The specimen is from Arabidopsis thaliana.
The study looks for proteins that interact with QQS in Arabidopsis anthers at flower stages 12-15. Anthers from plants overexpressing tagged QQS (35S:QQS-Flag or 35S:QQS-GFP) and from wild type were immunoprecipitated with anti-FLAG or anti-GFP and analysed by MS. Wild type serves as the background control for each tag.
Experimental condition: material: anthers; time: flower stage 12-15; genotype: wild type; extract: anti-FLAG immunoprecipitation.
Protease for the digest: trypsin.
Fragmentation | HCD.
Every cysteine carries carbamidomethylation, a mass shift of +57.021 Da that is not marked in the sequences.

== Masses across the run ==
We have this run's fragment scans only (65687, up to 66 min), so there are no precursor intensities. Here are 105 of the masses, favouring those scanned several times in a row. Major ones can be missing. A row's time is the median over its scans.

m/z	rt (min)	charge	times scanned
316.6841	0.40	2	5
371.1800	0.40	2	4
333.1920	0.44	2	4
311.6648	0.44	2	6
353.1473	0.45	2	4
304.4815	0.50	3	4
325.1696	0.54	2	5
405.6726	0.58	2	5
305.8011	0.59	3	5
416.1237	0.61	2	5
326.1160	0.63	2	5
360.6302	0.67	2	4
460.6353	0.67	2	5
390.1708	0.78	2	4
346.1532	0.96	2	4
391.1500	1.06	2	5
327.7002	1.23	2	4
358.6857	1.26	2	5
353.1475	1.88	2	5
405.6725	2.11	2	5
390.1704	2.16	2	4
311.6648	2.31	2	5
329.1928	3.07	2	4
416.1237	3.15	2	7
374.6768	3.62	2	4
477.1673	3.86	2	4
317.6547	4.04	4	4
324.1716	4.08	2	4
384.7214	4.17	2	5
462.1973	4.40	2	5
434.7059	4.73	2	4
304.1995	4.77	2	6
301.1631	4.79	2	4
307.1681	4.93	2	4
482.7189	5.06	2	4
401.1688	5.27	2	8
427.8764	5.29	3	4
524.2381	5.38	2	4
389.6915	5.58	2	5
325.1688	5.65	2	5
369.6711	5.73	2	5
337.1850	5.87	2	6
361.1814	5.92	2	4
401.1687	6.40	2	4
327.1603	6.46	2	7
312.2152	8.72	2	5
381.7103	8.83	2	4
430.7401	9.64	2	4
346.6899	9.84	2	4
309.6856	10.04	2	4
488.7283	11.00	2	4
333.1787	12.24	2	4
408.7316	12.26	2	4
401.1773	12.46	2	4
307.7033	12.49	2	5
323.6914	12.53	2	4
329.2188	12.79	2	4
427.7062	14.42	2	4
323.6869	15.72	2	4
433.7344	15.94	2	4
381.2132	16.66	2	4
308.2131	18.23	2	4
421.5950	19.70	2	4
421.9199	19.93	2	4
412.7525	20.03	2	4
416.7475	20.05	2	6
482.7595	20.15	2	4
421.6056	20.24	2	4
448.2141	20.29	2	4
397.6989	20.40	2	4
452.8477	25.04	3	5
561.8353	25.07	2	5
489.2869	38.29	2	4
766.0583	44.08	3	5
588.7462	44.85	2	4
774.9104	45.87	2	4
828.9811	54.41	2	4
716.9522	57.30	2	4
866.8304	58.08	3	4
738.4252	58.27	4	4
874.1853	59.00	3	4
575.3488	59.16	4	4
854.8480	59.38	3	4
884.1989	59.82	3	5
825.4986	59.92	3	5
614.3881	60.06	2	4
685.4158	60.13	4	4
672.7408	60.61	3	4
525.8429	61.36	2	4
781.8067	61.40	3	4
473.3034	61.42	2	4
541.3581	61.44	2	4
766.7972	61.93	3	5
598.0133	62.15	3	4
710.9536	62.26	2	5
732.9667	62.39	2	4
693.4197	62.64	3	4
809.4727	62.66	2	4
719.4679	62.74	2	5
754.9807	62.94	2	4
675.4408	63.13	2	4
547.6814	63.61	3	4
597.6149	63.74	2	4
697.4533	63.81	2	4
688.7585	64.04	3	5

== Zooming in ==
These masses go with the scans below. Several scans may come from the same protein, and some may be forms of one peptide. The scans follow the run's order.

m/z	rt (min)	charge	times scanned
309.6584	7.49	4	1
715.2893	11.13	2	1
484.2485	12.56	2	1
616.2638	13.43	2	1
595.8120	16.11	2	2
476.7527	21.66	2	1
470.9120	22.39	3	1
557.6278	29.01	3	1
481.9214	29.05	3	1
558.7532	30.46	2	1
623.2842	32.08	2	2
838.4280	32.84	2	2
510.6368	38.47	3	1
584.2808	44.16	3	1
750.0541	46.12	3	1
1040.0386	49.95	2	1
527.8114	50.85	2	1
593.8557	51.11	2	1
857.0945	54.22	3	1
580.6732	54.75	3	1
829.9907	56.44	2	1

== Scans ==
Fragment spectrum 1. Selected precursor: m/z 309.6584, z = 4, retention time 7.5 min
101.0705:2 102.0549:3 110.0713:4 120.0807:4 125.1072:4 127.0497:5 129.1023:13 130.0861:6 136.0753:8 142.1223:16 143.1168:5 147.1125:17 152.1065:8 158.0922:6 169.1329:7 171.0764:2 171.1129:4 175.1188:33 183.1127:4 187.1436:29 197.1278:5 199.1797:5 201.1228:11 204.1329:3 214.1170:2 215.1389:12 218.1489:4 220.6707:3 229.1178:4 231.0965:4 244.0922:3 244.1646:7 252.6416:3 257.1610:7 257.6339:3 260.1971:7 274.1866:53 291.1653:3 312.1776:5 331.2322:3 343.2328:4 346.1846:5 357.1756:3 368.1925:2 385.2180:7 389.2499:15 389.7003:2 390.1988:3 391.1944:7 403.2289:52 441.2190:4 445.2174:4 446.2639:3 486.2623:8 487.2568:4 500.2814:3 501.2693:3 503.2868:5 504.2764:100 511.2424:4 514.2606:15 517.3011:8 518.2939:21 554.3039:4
Top candidate: LTDQSHIEHR
Confidence: very strong, 99%
Assigned peaks:
  175.1188 y1
  312.1776 y2
  441.2190 y3
  554.3039 y4
  346.1846 y5²⁺
  389.7003 y6²⁺
  511.2424 y8²⁺
  215.1389 b2
  158.0922 y1-NH3
  445.2174 y7-NH3²⁺
  197.1278 b2-H2O
  187.1436 a2
  101.0705 imm Q
  102.0549 imm E
  110.0713 imm H

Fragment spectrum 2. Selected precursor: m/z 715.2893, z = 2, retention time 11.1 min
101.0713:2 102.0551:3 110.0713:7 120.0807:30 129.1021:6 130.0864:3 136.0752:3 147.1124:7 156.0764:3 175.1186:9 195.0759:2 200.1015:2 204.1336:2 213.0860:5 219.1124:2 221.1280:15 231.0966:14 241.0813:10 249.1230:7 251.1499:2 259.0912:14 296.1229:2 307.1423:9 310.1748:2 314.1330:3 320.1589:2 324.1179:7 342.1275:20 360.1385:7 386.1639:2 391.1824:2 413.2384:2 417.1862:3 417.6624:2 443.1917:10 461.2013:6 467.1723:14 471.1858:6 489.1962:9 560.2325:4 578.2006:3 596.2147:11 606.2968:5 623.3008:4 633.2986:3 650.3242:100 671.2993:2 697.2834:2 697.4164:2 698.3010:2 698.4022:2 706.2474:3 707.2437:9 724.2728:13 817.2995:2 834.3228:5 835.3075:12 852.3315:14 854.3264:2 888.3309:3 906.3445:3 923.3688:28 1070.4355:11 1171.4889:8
Top candidate: EETFAQQECCK
Confidence: very strong, 99%
Assigned peaks:
  147.1124 y1
  307.1423 y2
  467.1723 y3
  596.2147 y4
  724.2728 y5
  852.3315 y6
  923.3688 y7
  1070.4355 y8
  1171.4889 y9
  259.0912 b2
  360.1385 b3
  129.1021 y1-H2O
  130.0864 y1-NH3
  578.2006 y4-H2O
  707.2437 y5-NH3
  834.3228 y6-H2O
  835.3075 y6-NH3
  417.6624 y6-H2O²⁺
  906.3445 y7-NH3
  241.0813 b2-H2O
  342.1275 b3-H2O
  489.1962 b4-H2O
  560.2325 b5-H2O
  102.0551 a1
  231.0966 a2
  200.1015 internal AQ
  219.1124 internal FA
  221.1280 internal TF-CO
  249.1230 internal TF
  320.1589 internal TFA
  386.1639 internal QQE
  101.0713 imm Q
  120.0807 imm F

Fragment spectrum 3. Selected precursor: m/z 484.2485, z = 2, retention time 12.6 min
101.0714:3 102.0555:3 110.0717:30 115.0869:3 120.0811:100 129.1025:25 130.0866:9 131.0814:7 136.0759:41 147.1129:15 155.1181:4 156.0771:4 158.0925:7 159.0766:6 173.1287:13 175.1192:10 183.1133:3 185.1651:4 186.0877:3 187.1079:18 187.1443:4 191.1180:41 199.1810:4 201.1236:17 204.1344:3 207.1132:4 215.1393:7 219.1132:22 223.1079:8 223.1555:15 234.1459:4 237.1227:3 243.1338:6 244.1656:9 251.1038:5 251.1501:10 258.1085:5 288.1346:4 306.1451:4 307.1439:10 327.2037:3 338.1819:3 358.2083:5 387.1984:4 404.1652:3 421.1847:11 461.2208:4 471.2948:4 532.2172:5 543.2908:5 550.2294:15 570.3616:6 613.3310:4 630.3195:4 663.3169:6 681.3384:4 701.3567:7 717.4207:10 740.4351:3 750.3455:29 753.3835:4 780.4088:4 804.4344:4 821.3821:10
Top candidate: YSM[Oxidation]VINPK
Confidence: very strong, 99%
Assigned peaks:
  147.1129 y1
  244.1656 y2
  358.2083 y3
  471.2948 y4
  570.3616 y5
  804.4344 y7
  251.1038 b2
  821.3821 b7
  129.1025 y1-H2O
  130.0866 y1-NH3
  740.4351 y7-CH4SO
  223.1079 a2
  136.0759 imm Y
Likely co-fragmented peptide: FASIENCK (2+, m/z 484.73): b2 219.1132, b3 306.1451, y2 307.1439, y3 421.1847, y4 550.2294, y5 663.3169, y6 750.3455

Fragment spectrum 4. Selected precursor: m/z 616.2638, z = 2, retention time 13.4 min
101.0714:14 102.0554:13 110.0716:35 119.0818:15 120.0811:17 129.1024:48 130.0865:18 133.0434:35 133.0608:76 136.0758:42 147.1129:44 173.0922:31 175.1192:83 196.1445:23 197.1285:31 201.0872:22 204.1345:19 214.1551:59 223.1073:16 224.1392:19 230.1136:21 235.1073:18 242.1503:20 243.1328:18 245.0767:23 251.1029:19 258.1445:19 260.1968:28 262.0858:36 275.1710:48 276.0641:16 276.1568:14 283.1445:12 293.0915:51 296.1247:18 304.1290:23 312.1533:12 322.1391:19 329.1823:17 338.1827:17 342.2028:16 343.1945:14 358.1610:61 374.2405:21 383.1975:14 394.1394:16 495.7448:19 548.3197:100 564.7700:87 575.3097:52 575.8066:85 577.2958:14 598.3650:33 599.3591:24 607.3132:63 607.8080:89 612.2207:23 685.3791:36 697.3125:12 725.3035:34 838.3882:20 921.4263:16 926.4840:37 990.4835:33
Top candidate: AENCHILTCN
Confidence: very strong, 99%
Assigned peaks:
  133.0608 y1
  293.0915 y2
  394.1394 y3
  201.0872 b2
  612.2207 b5
  725.3035 b6
  838.3882 b7
  276.0641 y2-NH3
  921.4263 b8-H2O
  173.0922 a2
  697.3125 a6
  102.0554 imm E
  110.0716 imm H
  133.0434 imm C(cam)

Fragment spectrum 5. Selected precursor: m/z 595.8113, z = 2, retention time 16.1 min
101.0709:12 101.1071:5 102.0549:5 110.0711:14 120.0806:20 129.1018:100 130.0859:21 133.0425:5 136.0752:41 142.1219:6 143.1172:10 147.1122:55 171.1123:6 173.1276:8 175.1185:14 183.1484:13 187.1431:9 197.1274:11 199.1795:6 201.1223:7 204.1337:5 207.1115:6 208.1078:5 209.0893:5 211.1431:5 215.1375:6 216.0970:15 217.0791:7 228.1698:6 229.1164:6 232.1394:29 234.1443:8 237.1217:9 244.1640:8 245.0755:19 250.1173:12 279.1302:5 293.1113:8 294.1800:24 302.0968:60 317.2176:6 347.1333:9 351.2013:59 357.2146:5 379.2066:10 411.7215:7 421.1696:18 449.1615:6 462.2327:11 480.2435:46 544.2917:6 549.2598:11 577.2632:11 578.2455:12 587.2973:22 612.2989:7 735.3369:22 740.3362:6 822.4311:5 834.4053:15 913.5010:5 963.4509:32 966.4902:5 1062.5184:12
Top candidate: KVEVWTTDGR
Confidence: very strong, 99%
Assigned peaks:
  175.1185 y1
  232.1394 y2
  549.2598 y5
  735.3369 y6
  834.4053 y7
  963.4509 y8
  1062.5184 y9
  228.1698 b2
  357.2146 b3
  480.2435 b8²⁺
  211.1431 b2-NH3
  101.1071 a1
  587.2973 parent-NH3²⁺
  102.0549 imm E

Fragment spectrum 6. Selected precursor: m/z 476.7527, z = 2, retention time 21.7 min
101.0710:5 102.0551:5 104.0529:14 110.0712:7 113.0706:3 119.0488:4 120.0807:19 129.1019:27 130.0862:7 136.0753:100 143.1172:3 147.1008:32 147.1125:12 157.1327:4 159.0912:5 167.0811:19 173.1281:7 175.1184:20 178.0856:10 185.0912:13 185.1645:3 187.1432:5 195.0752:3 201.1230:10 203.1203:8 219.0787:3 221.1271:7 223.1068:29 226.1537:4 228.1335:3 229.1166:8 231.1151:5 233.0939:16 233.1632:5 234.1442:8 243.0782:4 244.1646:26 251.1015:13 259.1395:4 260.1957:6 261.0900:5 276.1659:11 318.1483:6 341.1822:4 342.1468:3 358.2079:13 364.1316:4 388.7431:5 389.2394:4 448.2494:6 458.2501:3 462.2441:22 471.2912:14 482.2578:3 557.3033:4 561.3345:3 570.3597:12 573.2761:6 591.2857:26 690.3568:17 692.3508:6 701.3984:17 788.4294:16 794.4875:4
Top candidate: YSMVINPK picked at isotope +1
Confidence: very strong, 99%
Assigned peaks:
  147.1125 y1
  244.1646 y2
  358.2079 y3
  471.2912 y4
  570.3597 y5
  701.3984 y6
  788.4294 y7
  251.1015 b2
  129.1019 y1-H2O
  130.0862 y1-NH3
  226.1537 y2-H2O
  341.1822 y3-NH3
  233.0939 b2-H2O
  364.1316 b3-H2O
  223.1068 a2
  203.1203 internal MV-CO
  219.0787 internal SM
  228.1335 internal IN
  231.1151 internal MV
  318.1483 internal SMV
  104.0529 imm M
  136.0753 imm Y

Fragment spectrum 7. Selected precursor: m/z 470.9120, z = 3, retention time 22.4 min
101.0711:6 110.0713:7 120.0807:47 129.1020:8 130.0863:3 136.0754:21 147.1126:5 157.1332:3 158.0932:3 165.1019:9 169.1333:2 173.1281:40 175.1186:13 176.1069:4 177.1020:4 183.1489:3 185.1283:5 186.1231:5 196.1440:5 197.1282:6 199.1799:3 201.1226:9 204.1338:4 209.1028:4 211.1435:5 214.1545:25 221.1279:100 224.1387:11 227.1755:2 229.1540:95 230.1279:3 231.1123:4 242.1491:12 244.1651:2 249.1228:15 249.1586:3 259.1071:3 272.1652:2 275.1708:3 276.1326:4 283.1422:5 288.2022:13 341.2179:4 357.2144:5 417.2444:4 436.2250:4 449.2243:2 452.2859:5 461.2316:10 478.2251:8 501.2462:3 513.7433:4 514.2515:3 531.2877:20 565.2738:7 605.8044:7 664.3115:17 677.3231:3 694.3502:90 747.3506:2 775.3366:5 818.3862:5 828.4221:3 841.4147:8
Top candidate: SLALAHADIDEAGK
Confidence: strong, 90%
Assigned peaks:
  147.1126 y1
  204.1338 y2
  275.1708 y3
  747.3506 y7
  818.3862 y8
  478.2251 y9²⁺
  513.7433 y10²⁺
  605.8044 y12²⁺
  201.1226 b2
  129.1020 y1-H2O
  130.0863 y1-NH3
  186.1231 y2-H2O
  173.1281 a2
  244.1651 a3
  110.0713 imm H

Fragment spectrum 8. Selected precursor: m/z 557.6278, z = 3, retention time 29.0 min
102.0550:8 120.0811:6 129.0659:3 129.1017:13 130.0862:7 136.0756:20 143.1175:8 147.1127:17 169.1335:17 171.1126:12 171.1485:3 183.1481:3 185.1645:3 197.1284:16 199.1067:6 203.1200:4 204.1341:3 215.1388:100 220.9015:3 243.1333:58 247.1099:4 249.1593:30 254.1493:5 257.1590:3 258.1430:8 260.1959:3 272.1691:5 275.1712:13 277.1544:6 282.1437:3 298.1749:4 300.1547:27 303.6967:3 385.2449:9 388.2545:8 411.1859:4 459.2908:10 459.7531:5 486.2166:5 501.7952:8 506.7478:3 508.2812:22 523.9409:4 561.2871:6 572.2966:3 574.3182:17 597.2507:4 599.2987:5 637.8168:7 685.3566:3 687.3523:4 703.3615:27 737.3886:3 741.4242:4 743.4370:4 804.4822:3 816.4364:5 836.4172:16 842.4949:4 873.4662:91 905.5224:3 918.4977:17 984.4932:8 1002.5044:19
Top candidate: TPVVMGDEPDKEILK
Confidence: strong, 90%
Assigned peaks:
  147.1127 y1
  260.1959 y2
  842.4949 y7
  572.2966 y10²⁺
  637.8168 y11²⁺
  687.3523 y12²⁺
  523.9409 y14³⁺
  199.1067 b2
  298.1749 b3
  129.1017 y1-H2O
  130.0862 y1-NH3
  171.1126 a2
  102.0550 imm E
Likely co-fragmented peptide: LEGLEDALQK (2+, m/z 558.30): b2 243.1333, y2 275.1712, b3 300.1547, y3 388.2545, y4 459.2908, y5 574.3182, y6 703.3615, y8 873.4662, y9 1002.5044

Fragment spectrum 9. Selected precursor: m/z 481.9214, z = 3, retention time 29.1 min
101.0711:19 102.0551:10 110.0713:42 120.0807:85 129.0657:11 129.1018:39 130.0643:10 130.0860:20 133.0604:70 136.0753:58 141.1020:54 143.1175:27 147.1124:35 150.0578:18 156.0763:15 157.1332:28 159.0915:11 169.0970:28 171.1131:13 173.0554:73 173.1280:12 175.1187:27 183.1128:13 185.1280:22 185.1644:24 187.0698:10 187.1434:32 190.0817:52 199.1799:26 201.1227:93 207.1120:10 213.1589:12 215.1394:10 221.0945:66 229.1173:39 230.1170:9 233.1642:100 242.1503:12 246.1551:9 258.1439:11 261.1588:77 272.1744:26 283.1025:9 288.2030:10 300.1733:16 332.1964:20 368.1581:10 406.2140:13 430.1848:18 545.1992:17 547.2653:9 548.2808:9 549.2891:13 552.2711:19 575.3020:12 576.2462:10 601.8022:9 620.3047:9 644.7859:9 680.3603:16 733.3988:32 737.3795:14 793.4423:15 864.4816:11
Top candidate: AGLVYEHVLGEEK
Confidence: strong, 85%
Assigned peaks:
  147.1124 y1
  575.3020 y5
  406.2140 y7²⁺
  552.2711 y9²⁺
  601.8022 y10²⁺
  129.0657 b2
  242.1503 b3
  129.1018 y1-H2O
  130.0860 y1-NH3
  258.1439 y2-H2O
  101.0711 a2
  102.0551 imm E
  110.0713 imm H
  136.0753 imm Y

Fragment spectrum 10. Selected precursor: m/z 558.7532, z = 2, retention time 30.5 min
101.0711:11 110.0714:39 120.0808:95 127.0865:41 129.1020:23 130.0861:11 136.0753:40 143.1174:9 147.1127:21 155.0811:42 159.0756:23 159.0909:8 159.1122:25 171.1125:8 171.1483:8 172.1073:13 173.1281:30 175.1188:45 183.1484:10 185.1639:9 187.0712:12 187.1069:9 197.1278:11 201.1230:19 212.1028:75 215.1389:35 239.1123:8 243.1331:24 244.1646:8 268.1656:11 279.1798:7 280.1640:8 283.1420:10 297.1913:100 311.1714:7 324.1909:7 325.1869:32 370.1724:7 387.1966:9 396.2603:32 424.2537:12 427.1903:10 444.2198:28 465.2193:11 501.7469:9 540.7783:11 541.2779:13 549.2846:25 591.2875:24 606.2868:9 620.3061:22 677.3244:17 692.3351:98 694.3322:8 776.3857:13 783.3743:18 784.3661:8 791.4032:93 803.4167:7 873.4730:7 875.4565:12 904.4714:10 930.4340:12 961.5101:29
Top candidate: DAFYACLEK
Confidence: very strong, 98%
Assigned peaks:
  147.1127 y1
  620.3061 y5
  783.3743 y6
  930.4340 y7
  187.0712 b2
  129.1020 y1-H2O
  130.0861 y1-NH3
  159.0756 a2
  120.0808 imm F
  136.0753 imm Y

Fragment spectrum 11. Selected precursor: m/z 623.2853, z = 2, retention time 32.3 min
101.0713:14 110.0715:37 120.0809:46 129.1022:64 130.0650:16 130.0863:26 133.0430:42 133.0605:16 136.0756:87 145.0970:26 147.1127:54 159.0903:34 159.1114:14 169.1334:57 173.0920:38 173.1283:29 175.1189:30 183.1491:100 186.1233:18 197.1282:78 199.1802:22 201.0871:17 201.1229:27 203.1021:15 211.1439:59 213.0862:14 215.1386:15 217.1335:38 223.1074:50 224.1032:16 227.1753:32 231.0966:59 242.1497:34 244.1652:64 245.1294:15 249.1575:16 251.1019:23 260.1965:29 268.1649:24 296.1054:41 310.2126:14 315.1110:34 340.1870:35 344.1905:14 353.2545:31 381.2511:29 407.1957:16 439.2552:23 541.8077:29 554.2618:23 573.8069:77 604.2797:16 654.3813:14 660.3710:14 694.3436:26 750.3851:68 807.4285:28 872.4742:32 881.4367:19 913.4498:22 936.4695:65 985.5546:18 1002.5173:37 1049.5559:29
Top candidate: ATCYPVFMEK
Confidence: very strong, 99%
Assigned peaks:
  147.1127 y1
  407.1957 y3
  554.2618 y4
  750.3851 y6
  913.4498 y7
  173.0920 b2
  129.1022 y1-H2O
  130.0863 y1-NH3
  315.1110 b3-H2O
  145.0970 a2
  604.2797 internal PVFME
  120.0809 imm F
  133.0430 imm C(cam)
  136.0756 imm Y
Likely co-fragmented peptide: VPIEITM[Oxidation]GELK (2+, m/z 623.34): b2 197.1282, y2 260.1965, b3 310.2126, b4 439.2552, y6 694.3436, y7 807.4285, y8 936.4695, y9 1049.5559

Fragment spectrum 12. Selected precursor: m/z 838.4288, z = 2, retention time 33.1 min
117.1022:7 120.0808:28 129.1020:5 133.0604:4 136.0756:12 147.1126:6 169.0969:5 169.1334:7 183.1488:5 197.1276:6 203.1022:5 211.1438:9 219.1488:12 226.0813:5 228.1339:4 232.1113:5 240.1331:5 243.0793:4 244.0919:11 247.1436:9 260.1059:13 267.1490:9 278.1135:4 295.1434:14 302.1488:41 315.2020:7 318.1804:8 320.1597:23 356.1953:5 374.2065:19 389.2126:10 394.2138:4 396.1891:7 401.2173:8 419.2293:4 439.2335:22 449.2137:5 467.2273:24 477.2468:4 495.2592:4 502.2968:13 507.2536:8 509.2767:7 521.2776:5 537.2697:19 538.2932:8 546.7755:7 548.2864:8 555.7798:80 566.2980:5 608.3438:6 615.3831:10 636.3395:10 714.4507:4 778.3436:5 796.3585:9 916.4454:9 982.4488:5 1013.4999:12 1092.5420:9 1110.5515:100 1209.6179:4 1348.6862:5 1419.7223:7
Top candidate: ATFFVPPGTGGGGGGTPAK
Confidence: strong, 90%
Assigned peaks:
  147.1126 y1
  315.2020 y3
  916.4454 y12
  1013.4999 y13
  507.2536 y13²⁺
  1110.5515 y14
  555.7798 y14²⁺
  1209.6179 y15
  320.1597 b3
  467.2273 b4
  566.2980 b5
  129.1020 y1-H2O
  1092.5420 y14-H2O
  546.7755 y14-H2O²⁺
  302.1488 b3-H2O
  449.2137 b4-H2O
  548.2864 b5-H2O
  439.2335 a4
  169.0969 internal PA
  169.1334 internal VP-CO
  197.1276 internal VP
  219.1488 internal FV-CO
  247.1436 internal FV
  267.1490 internal FF-CO
  295.1434 internal FF
  394.2138 internal FFV
  396.1891 internal TFF
  495.2592 internal TFFV
  120.0808 imm F

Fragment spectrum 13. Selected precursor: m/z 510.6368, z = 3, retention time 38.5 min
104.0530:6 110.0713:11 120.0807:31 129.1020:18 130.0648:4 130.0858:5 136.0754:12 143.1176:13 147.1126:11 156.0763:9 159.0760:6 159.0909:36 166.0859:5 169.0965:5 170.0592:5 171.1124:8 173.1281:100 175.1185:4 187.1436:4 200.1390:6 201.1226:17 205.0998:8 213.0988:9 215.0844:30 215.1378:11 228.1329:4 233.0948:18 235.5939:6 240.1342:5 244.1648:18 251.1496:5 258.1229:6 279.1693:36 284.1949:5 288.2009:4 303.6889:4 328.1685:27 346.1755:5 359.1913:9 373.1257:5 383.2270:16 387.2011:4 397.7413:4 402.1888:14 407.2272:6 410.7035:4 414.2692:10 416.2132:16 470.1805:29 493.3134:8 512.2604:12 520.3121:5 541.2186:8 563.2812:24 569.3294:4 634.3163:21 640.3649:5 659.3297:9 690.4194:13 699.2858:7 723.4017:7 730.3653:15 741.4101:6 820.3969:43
Top candidate: KPTEIATVGLLYPK
Confidence: strong, 90%
Assigned peaks:
  147.1126 y1
  244.1648 y2
  407.2272 y3
  520.3121 y4
  690.4194 y6
  569.3294 b5
  640.3649 b6
  741.4101 b7
  129.1020 y1-H2O
  130.0858 y1-NH3
  723.4017 b7-H2O
  136.0754 imm Y

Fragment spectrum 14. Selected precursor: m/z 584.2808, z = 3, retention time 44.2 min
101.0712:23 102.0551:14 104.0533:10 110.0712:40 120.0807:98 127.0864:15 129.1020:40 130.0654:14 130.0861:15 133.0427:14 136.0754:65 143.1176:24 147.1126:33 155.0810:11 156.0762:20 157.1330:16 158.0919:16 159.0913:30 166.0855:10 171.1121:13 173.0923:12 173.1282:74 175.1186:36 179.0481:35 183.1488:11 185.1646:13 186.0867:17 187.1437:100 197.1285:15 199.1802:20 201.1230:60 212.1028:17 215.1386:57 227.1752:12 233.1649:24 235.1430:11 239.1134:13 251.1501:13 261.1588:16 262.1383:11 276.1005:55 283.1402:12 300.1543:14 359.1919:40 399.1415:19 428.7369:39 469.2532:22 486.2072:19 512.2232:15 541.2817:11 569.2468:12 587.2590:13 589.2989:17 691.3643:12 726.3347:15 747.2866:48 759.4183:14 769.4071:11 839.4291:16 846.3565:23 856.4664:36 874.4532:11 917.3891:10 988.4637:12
Top candidate: TLATYGINAVCTHLGC
Confidence: strong, 90%
Assigned peaks:
  179.0481 y1
  486.2072 y4
  587.2590 y5
  747.2866 y6
  846.3565 y7
  917.3891 y8
  215.1386 b2
  569.2468 y5-H2O
  197.1285 b2-H2O
  589.2989 b6-H2O
  187.1437 a2
  399.1415 internal CTH
  512.2232 internal CTHL
  110.0712 imm H
  133.0427 imm C(cam)
  136.0754 imm Y

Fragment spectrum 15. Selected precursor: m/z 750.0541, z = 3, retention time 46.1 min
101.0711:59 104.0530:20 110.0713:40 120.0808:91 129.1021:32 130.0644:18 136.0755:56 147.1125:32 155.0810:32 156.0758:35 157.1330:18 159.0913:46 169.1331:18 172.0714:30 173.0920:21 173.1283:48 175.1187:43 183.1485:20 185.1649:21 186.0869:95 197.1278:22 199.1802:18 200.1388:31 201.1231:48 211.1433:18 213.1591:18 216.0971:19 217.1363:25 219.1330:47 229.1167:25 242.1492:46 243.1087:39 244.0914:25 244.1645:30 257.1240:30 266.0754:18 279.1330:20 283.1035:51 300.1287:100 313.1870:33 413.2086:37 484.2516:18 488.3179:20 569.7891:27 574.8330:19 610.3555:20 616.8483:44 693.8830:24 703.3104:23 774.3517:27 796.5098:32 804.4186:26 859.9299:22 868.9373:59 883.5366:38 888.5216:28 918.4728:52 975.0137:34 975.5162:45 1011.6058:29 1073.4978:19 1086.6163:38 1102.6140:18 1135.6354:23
Top candidate: NGQLVESWDAHQSPIQAVIR
Confidence: very strong, 99%
Assigned peaks:
  175.1187 y1
  796.5098 y7
  883.5366 y8
  574.8330 y10²⁺
  610.3555 y11²⁺
  804.4186 y14²⁺
  868.9373 y15²⁺
  918.4728 y16²⁺
  975.0137 y17²⁺
  172.0714 b2
  300.1287 b3
  413.2086 b4
  859.9299 y15-H2O²⁺
  283.1035 b3-NH3
  313.1870 internal IQA
  101.0711 imm Q
  110.0713 imm H
  159.0913 imm W
  975.5162 y17²⁺ 13C

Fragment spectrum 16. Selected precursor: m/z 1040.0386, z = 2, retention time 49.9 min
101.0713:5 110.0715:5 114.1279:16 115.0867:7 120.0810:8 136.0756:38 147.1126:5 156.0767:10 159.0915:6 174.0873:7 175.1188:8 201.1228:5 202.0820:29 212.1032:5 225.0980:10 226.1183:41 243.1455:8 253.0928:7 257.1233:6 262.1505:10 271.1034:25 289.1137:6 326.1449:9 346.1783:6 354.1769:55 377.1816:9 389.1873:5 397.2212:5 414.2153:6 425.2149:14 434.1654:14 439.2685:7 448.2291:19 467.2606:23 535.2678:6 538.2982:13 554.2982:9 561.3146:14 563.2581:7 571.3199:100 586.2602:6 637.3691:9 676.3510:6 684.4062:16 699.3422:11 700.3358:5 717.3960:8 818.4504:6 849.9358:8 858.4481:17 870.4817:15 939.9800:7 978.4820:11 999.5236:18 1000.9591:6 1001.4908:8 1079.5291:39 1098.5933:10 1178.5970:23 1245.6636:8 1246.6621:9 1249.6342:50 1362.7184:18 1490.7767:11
Top candidate: LSYPQQIAVTCTGVIWSR
Confidence: very strong, 99%
Assigned peaks:
  175.1188 y1
  262.1505 y2
  448.2291 y3
  561.3146 y4
  818.4504 y7
  978.4820 y8
  1079.5291 y9
  1178.5970 y10
  1249.6342 y11
  1362.7184 y12
  1490.7767 y13
  858.4481 y15²⁺
  939.9800 y16²⁺
  201.1228 b2
  849.9358 y15-NH3²⁺
  346.1783 b3-H2O
  699.3422 b6-H2O
  700.3358 b6-NH3
  354.1769 internal PQQ
  467.2606 internal PQQI
  538.2982 internal PQQIA
  637.3691 internal PQQIAV
  101.0713 imm Q
  136.0756 imm Y
  159.0915 imm W

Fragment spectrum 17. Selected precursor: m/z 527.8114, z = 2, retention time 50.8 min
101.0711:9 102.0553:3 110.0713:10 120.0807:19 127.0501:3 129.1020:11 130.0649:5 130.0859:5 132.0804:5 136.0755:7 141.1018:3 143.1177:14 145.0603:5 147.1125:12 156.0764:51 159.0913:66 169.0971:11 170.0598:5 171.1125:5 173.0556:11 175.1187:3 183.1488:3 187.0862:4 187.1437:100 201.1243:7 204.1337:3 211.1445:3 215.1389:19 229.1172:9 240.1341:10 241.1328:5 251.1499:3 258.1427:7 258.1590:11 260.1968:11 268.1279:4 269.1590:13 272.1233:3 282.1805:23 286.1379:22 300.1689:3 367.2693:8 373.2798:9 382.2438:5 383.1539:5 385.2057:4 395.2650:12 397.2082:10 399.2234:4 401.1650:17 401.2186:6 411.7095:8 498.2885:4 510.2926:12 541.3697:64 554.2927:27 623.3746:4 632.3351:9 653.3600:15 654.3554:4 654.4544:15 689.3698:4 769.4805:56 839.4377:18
Top candidate: DGIDIPALLK
Confidence: very strong, 99%
Assigned peaks:
  147.1125 y1
  260.1968 y2
  373.2798 y3
  541.3697 y5
  654.4544 y6
  769.4805 y7
  173.0556 b2
  286.1379 b3
  401.1650 b4
  129.1020 y1-H2O
  130.0859 y1-NH3
  268.1279 b3-H2O
  383.1539 b4-H2O
  145.0603 a2
  258.1427 a3
  282.1805 internal IPA
  395.2650 internal IPAL
  397.2082 internal DIPA
  399.2234 internal GIDI

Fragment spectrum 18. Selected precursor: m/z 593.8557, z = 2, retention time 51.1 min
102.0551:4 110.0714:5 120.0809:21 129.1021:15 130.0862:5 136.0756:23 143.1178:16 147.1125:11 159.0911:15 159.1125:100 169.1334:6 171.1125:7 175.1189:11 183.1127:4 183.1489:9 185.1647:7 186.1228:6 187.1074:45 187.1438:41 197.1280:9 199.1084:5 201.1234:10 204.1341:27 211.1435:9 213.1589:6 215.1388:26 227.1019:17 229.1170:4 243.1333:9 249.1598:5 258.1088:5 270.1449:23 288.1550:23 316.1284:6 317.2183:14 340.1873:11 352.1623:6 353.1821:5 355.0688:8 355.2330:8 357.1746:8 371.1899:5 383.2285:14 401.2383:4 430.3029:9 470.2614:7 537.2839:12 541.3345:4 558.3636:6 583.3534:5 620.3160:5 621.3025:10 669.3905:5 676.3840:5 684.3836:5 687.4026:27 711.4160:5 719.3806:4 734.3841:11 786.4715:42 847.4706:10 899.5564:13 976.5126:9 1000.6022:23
Top candidate: SVTLVEQLLGK
Confidence: very strong, 99%
Assigned peaks:
  147.1125 y1
  204.1341 y2
  317.2183 y3
  430.3029 y4
  558.3636 y5
  687.4026 y6
  786.4715 y7
  899.5564 y8
  1000.6022 y9
  187.1074 b2
  288.1550 b3
  401.2383 b4
  129.1021 y1-H2O
  130.0862 y1-NH3
  186.1228 y2-H2O
  541.3345 y5-NH3
  669.3905 y6-H2O
  270.1449 b3-H2O
  383.2285 b4-H2O
  159.1125 a2
  143.1178 internal LG-CO
  171.1125 internal LG
  183.1127 internal VT-H2O
  185.1647 internal LV-CO
  187.1438 internal TL-CO
  197.1280 internal TL-H2O
  201.1234 internal VT
  213.1589 internal LV
  215.1388 internal TL
  229.1170 internal VE
  258.1088 internal EQ
  353.1821 internal EQL-H2O
  355.2330 internal QLL
  357.1746 internal VEQ
  371.1899 internal EQL
  470.2614 internal LVEQ
  102.0551 imm E

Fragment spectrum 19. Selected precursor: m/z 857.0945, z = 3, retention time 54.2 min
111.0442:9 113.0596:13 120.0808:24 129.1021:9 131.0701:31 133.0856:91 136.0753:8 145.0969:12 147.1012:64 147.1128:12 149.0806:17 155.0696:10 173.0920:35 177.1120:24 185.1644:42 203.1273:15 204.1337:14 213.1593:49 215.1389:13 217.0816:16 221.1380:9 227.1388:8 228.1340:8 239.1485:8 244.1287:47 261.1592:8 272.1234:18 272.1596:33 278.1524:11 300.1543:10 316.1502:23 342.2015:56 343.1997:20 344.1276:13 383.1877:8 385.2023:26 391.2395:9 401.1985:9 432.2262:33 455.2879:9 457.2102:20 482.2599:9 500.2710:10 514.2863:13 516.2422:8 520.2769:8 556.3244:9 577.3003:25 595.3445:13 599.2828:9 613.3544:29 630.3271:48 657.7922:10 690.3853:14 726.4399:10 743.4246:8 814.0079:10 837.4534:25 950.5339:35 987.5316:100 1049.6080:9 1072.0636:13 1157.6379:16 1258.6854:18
Top candidate: TAVAQDDISGDGTTSTVIFIGELMK
Confidence: very strong, 99%
Assigned peaks:
  147.1128 y1
  278.1524 y2
  391.2395 y3
  520.2769 y4
  577.3003 y5
  690.3853 y6
  837.4534 y7
  950.5339 y8
  1049.6080 y9
  173.0920 b2
  272.1596 b3
  343.1997 b4
  129.1021 y1-H2O
  145.0969 a2
  300.1543 internal IGE
  316.1502 internal DIS
  120.0808 imm F
Likely co-fragmented peptide: LVEITGIPFLPTPMGK (2+, m/z 856.99): y2 204.1337, b2 213.1593, b3 342.2015, y4 432.2262, b4 455.2879, b6 613.3544, y6 630.3271, b7 726.4399, y9 987.5316, y11 1157.6379, y12 1258.6854

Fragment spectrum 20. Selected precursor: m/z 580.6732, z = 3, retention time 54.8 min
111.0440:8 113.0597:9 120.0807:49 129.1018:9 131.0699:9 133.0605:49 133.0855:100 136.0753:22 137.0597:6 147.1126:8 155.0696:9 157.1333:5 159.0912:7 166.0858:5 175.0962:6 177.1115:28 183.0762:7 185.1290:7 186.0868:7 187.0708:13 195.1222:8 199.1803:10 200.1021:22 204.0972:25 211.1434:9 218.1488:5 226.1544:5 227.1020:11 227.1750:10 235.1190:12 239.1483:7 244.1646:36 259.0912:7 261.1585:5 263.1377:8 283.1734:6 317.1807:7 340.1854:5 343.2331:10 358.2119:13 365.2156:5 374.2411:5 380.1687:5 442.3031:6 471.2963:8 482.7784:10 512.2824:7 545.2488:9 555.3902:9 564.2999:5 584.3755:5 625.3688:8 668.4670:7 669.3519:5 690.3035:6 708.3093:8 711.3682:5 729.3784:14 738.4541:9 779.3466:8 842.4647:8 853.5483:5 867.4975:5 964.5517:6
Top candidate: AQLGVEAFANALLVVPK
Confidence: very strong, 99%
Assigned peaks:
  147.1126 y1
  244.1646 y2
  343.2331 y3
  442.3031 y4
  555.3902 y5
  668.4670 y6
  853.5483 y8
  200.1021 b2
  669.3519 b7
  129.1018 y1-H2O
  226.1544 y2-H2O
  183.0762 b2-NH3
  120.0807 imm F
Likely co-fragmented peptide: HPYFYAPELLFFAK (3+, m/z 581.64): y2 218.1488, b2 235.1190, y3 365.2156, y4 512.2824, b4 545.2488, y5 625.3688, b5 708.3093, y6 738.4541, b6 779.3466, y7 867.4975, y8 964.5517

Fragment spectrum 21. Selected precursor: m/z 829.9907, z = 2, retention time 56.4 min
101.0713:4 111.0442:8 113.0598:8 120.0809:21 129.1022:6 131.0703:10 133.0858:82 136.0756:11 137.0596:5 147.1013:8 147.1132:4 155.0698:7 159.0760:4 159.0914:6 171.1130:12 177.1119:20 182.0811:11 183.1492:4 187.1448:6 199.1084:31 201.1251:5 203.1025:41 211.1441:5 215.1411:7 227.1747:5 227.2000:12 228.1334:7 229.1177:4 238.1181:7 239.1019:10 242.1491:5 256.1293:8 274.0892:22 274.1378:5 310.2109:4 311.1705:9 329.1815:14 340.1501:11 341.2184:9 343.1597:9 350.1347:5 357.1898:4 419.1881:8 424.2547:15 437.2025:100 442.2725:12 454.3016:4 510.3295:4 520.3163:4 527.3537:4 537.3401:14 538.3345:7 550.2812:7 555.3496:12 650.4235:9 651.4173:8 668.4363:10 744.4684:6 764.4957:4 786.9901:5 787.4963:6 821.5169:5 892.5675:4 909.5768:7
Top candidate: TLNLLLLGALSLPTGY
Confidence: very strong, 99%
Assigned peaks:
  182.0811 y1
  239.1019 y2
  340.1501 y3
  437.2025 y4
  550.2812 y5
  215.1411 b2
  329.1815 b3
  555.3496 b5
  668.4363 b6
  909.5768 b9
  419.1881 y4-H2O
  311.1705 b3-H2O
  424.2547 b4-H2O
  537.3401 b5-H2O
  650.4235 b6-H2O
  764.4957 b7-NH3
  821.5169 b8-NH3
  187.1448 a2
  527.3537 a5
  159.0760 internal TG
  171.1130 internal LG
  183.1492 internal LP-CO
  199.1084 internal PT
  201.1251 internal LS
  211.1441 internal LP
  227.1747 internal LL
  228.1334 internal LN
  238.1181 internal PTG-H2O
  242.1491 internal LGA
  256.1293 internal PTG
  341.2184 internal LNL
  454.3016 internal LNLL
  136.0756 imm Y

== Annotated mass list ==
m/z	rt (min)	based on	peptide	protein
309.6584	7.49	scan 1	LTDQSHIEHR	DJ1B
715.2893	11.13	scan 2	EETFAQQECCK	Tetratricopeptide repeat (TPR)-like superfamily protein (A8MRN4)
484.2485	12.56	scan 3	YSM[Oxidation]VINPK	MPC4
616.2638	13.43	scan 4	AENCHILTCN	CCT6A (or a close relative)
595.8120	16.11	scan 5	KVEVWTTDGR	GEP
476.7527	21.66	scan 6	YSMVINPK picked at isotope +1	MPC4
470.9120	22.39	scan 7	SLALAHADIDEAGK	petC
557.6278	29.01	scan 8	TPVVMGDEPDKEILK	CCT6A
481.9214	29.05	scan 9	AGLVYEHVLGEEK	CCT6A (or a close relative)
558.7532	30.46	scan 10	DAFYACLEK	Reticulon-like protein (A0A7G2FGZ8)
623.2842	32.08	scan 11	ATCYPVFMEK	DJ1B
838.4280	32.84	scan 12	ATFFVPPGTGGGGGGTPAK	petC
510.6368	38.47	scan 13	KPTEIATVGLLYPK	Reticulon-like protein (A0A7G2FGZ8)
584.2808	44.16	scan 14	TLATYGINAVCTHLGC	petC
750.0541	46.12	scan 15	NGQLVESWDAHQSPIQAVIR	hypothetical protein (A0A7G2EML3)
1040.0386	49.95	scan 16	LSYPQQIAVTCTGVIWSR	MPC4
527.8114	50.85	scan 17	DGIDIPALLK	GDH1
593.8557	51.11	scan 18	SVTLVEQLLGK	DJ1B
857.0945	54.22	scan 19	TAVAQDDISGDGTTSTVIFIGELMK	CCT6A (or a close relative)
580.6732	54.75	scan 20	AQLGVEAFANALLVVPK	CCT6A (or a close relative)
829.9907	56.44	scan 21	TLNLLLLGALSLPTGY	petC

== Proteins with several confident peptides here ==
- Scans 1, 11 and 18: 3 peptides of Protein DJ-1 homolog B (DJ1B, Q9MAH3). These scans cover residues 172-181, 212-222 and 387-396 of its 438 residues.
- Scans 3, 6 and 16: 2 peptides of Mitochondrial pyruvate carrier 4 (MPC4, O49636). These scans cover residues 45-70 of its 108 residues.
- Scans 4, 8, 9, 19 and 20: 5 peptides of T-complex protein 1 subunit zeta 1 (CCT6A, Q9M888). These scans cover residues 79-103, 138-152, 228-237, 350-362 and 437-453 of its 535 residues. 4 of the peptides could also come from a close relative.
- Scans 7, 12, 14 and 21: 4 peptides of Cytochrome b6-f complex iron-sulfur subunit, chloroplastic (petC, Q9ZR03). These scans cover residues 67-82, 88-106, 147-162 and 196-209 of its 229 residues.
- Scans 10 and 13: 2 peptides of Reticulon-like protein (AT9943_LOCUS22468, A0A7G2FGZ8). These scans cover residues 1014-1022 and 1027-1040 of its 1099 residues.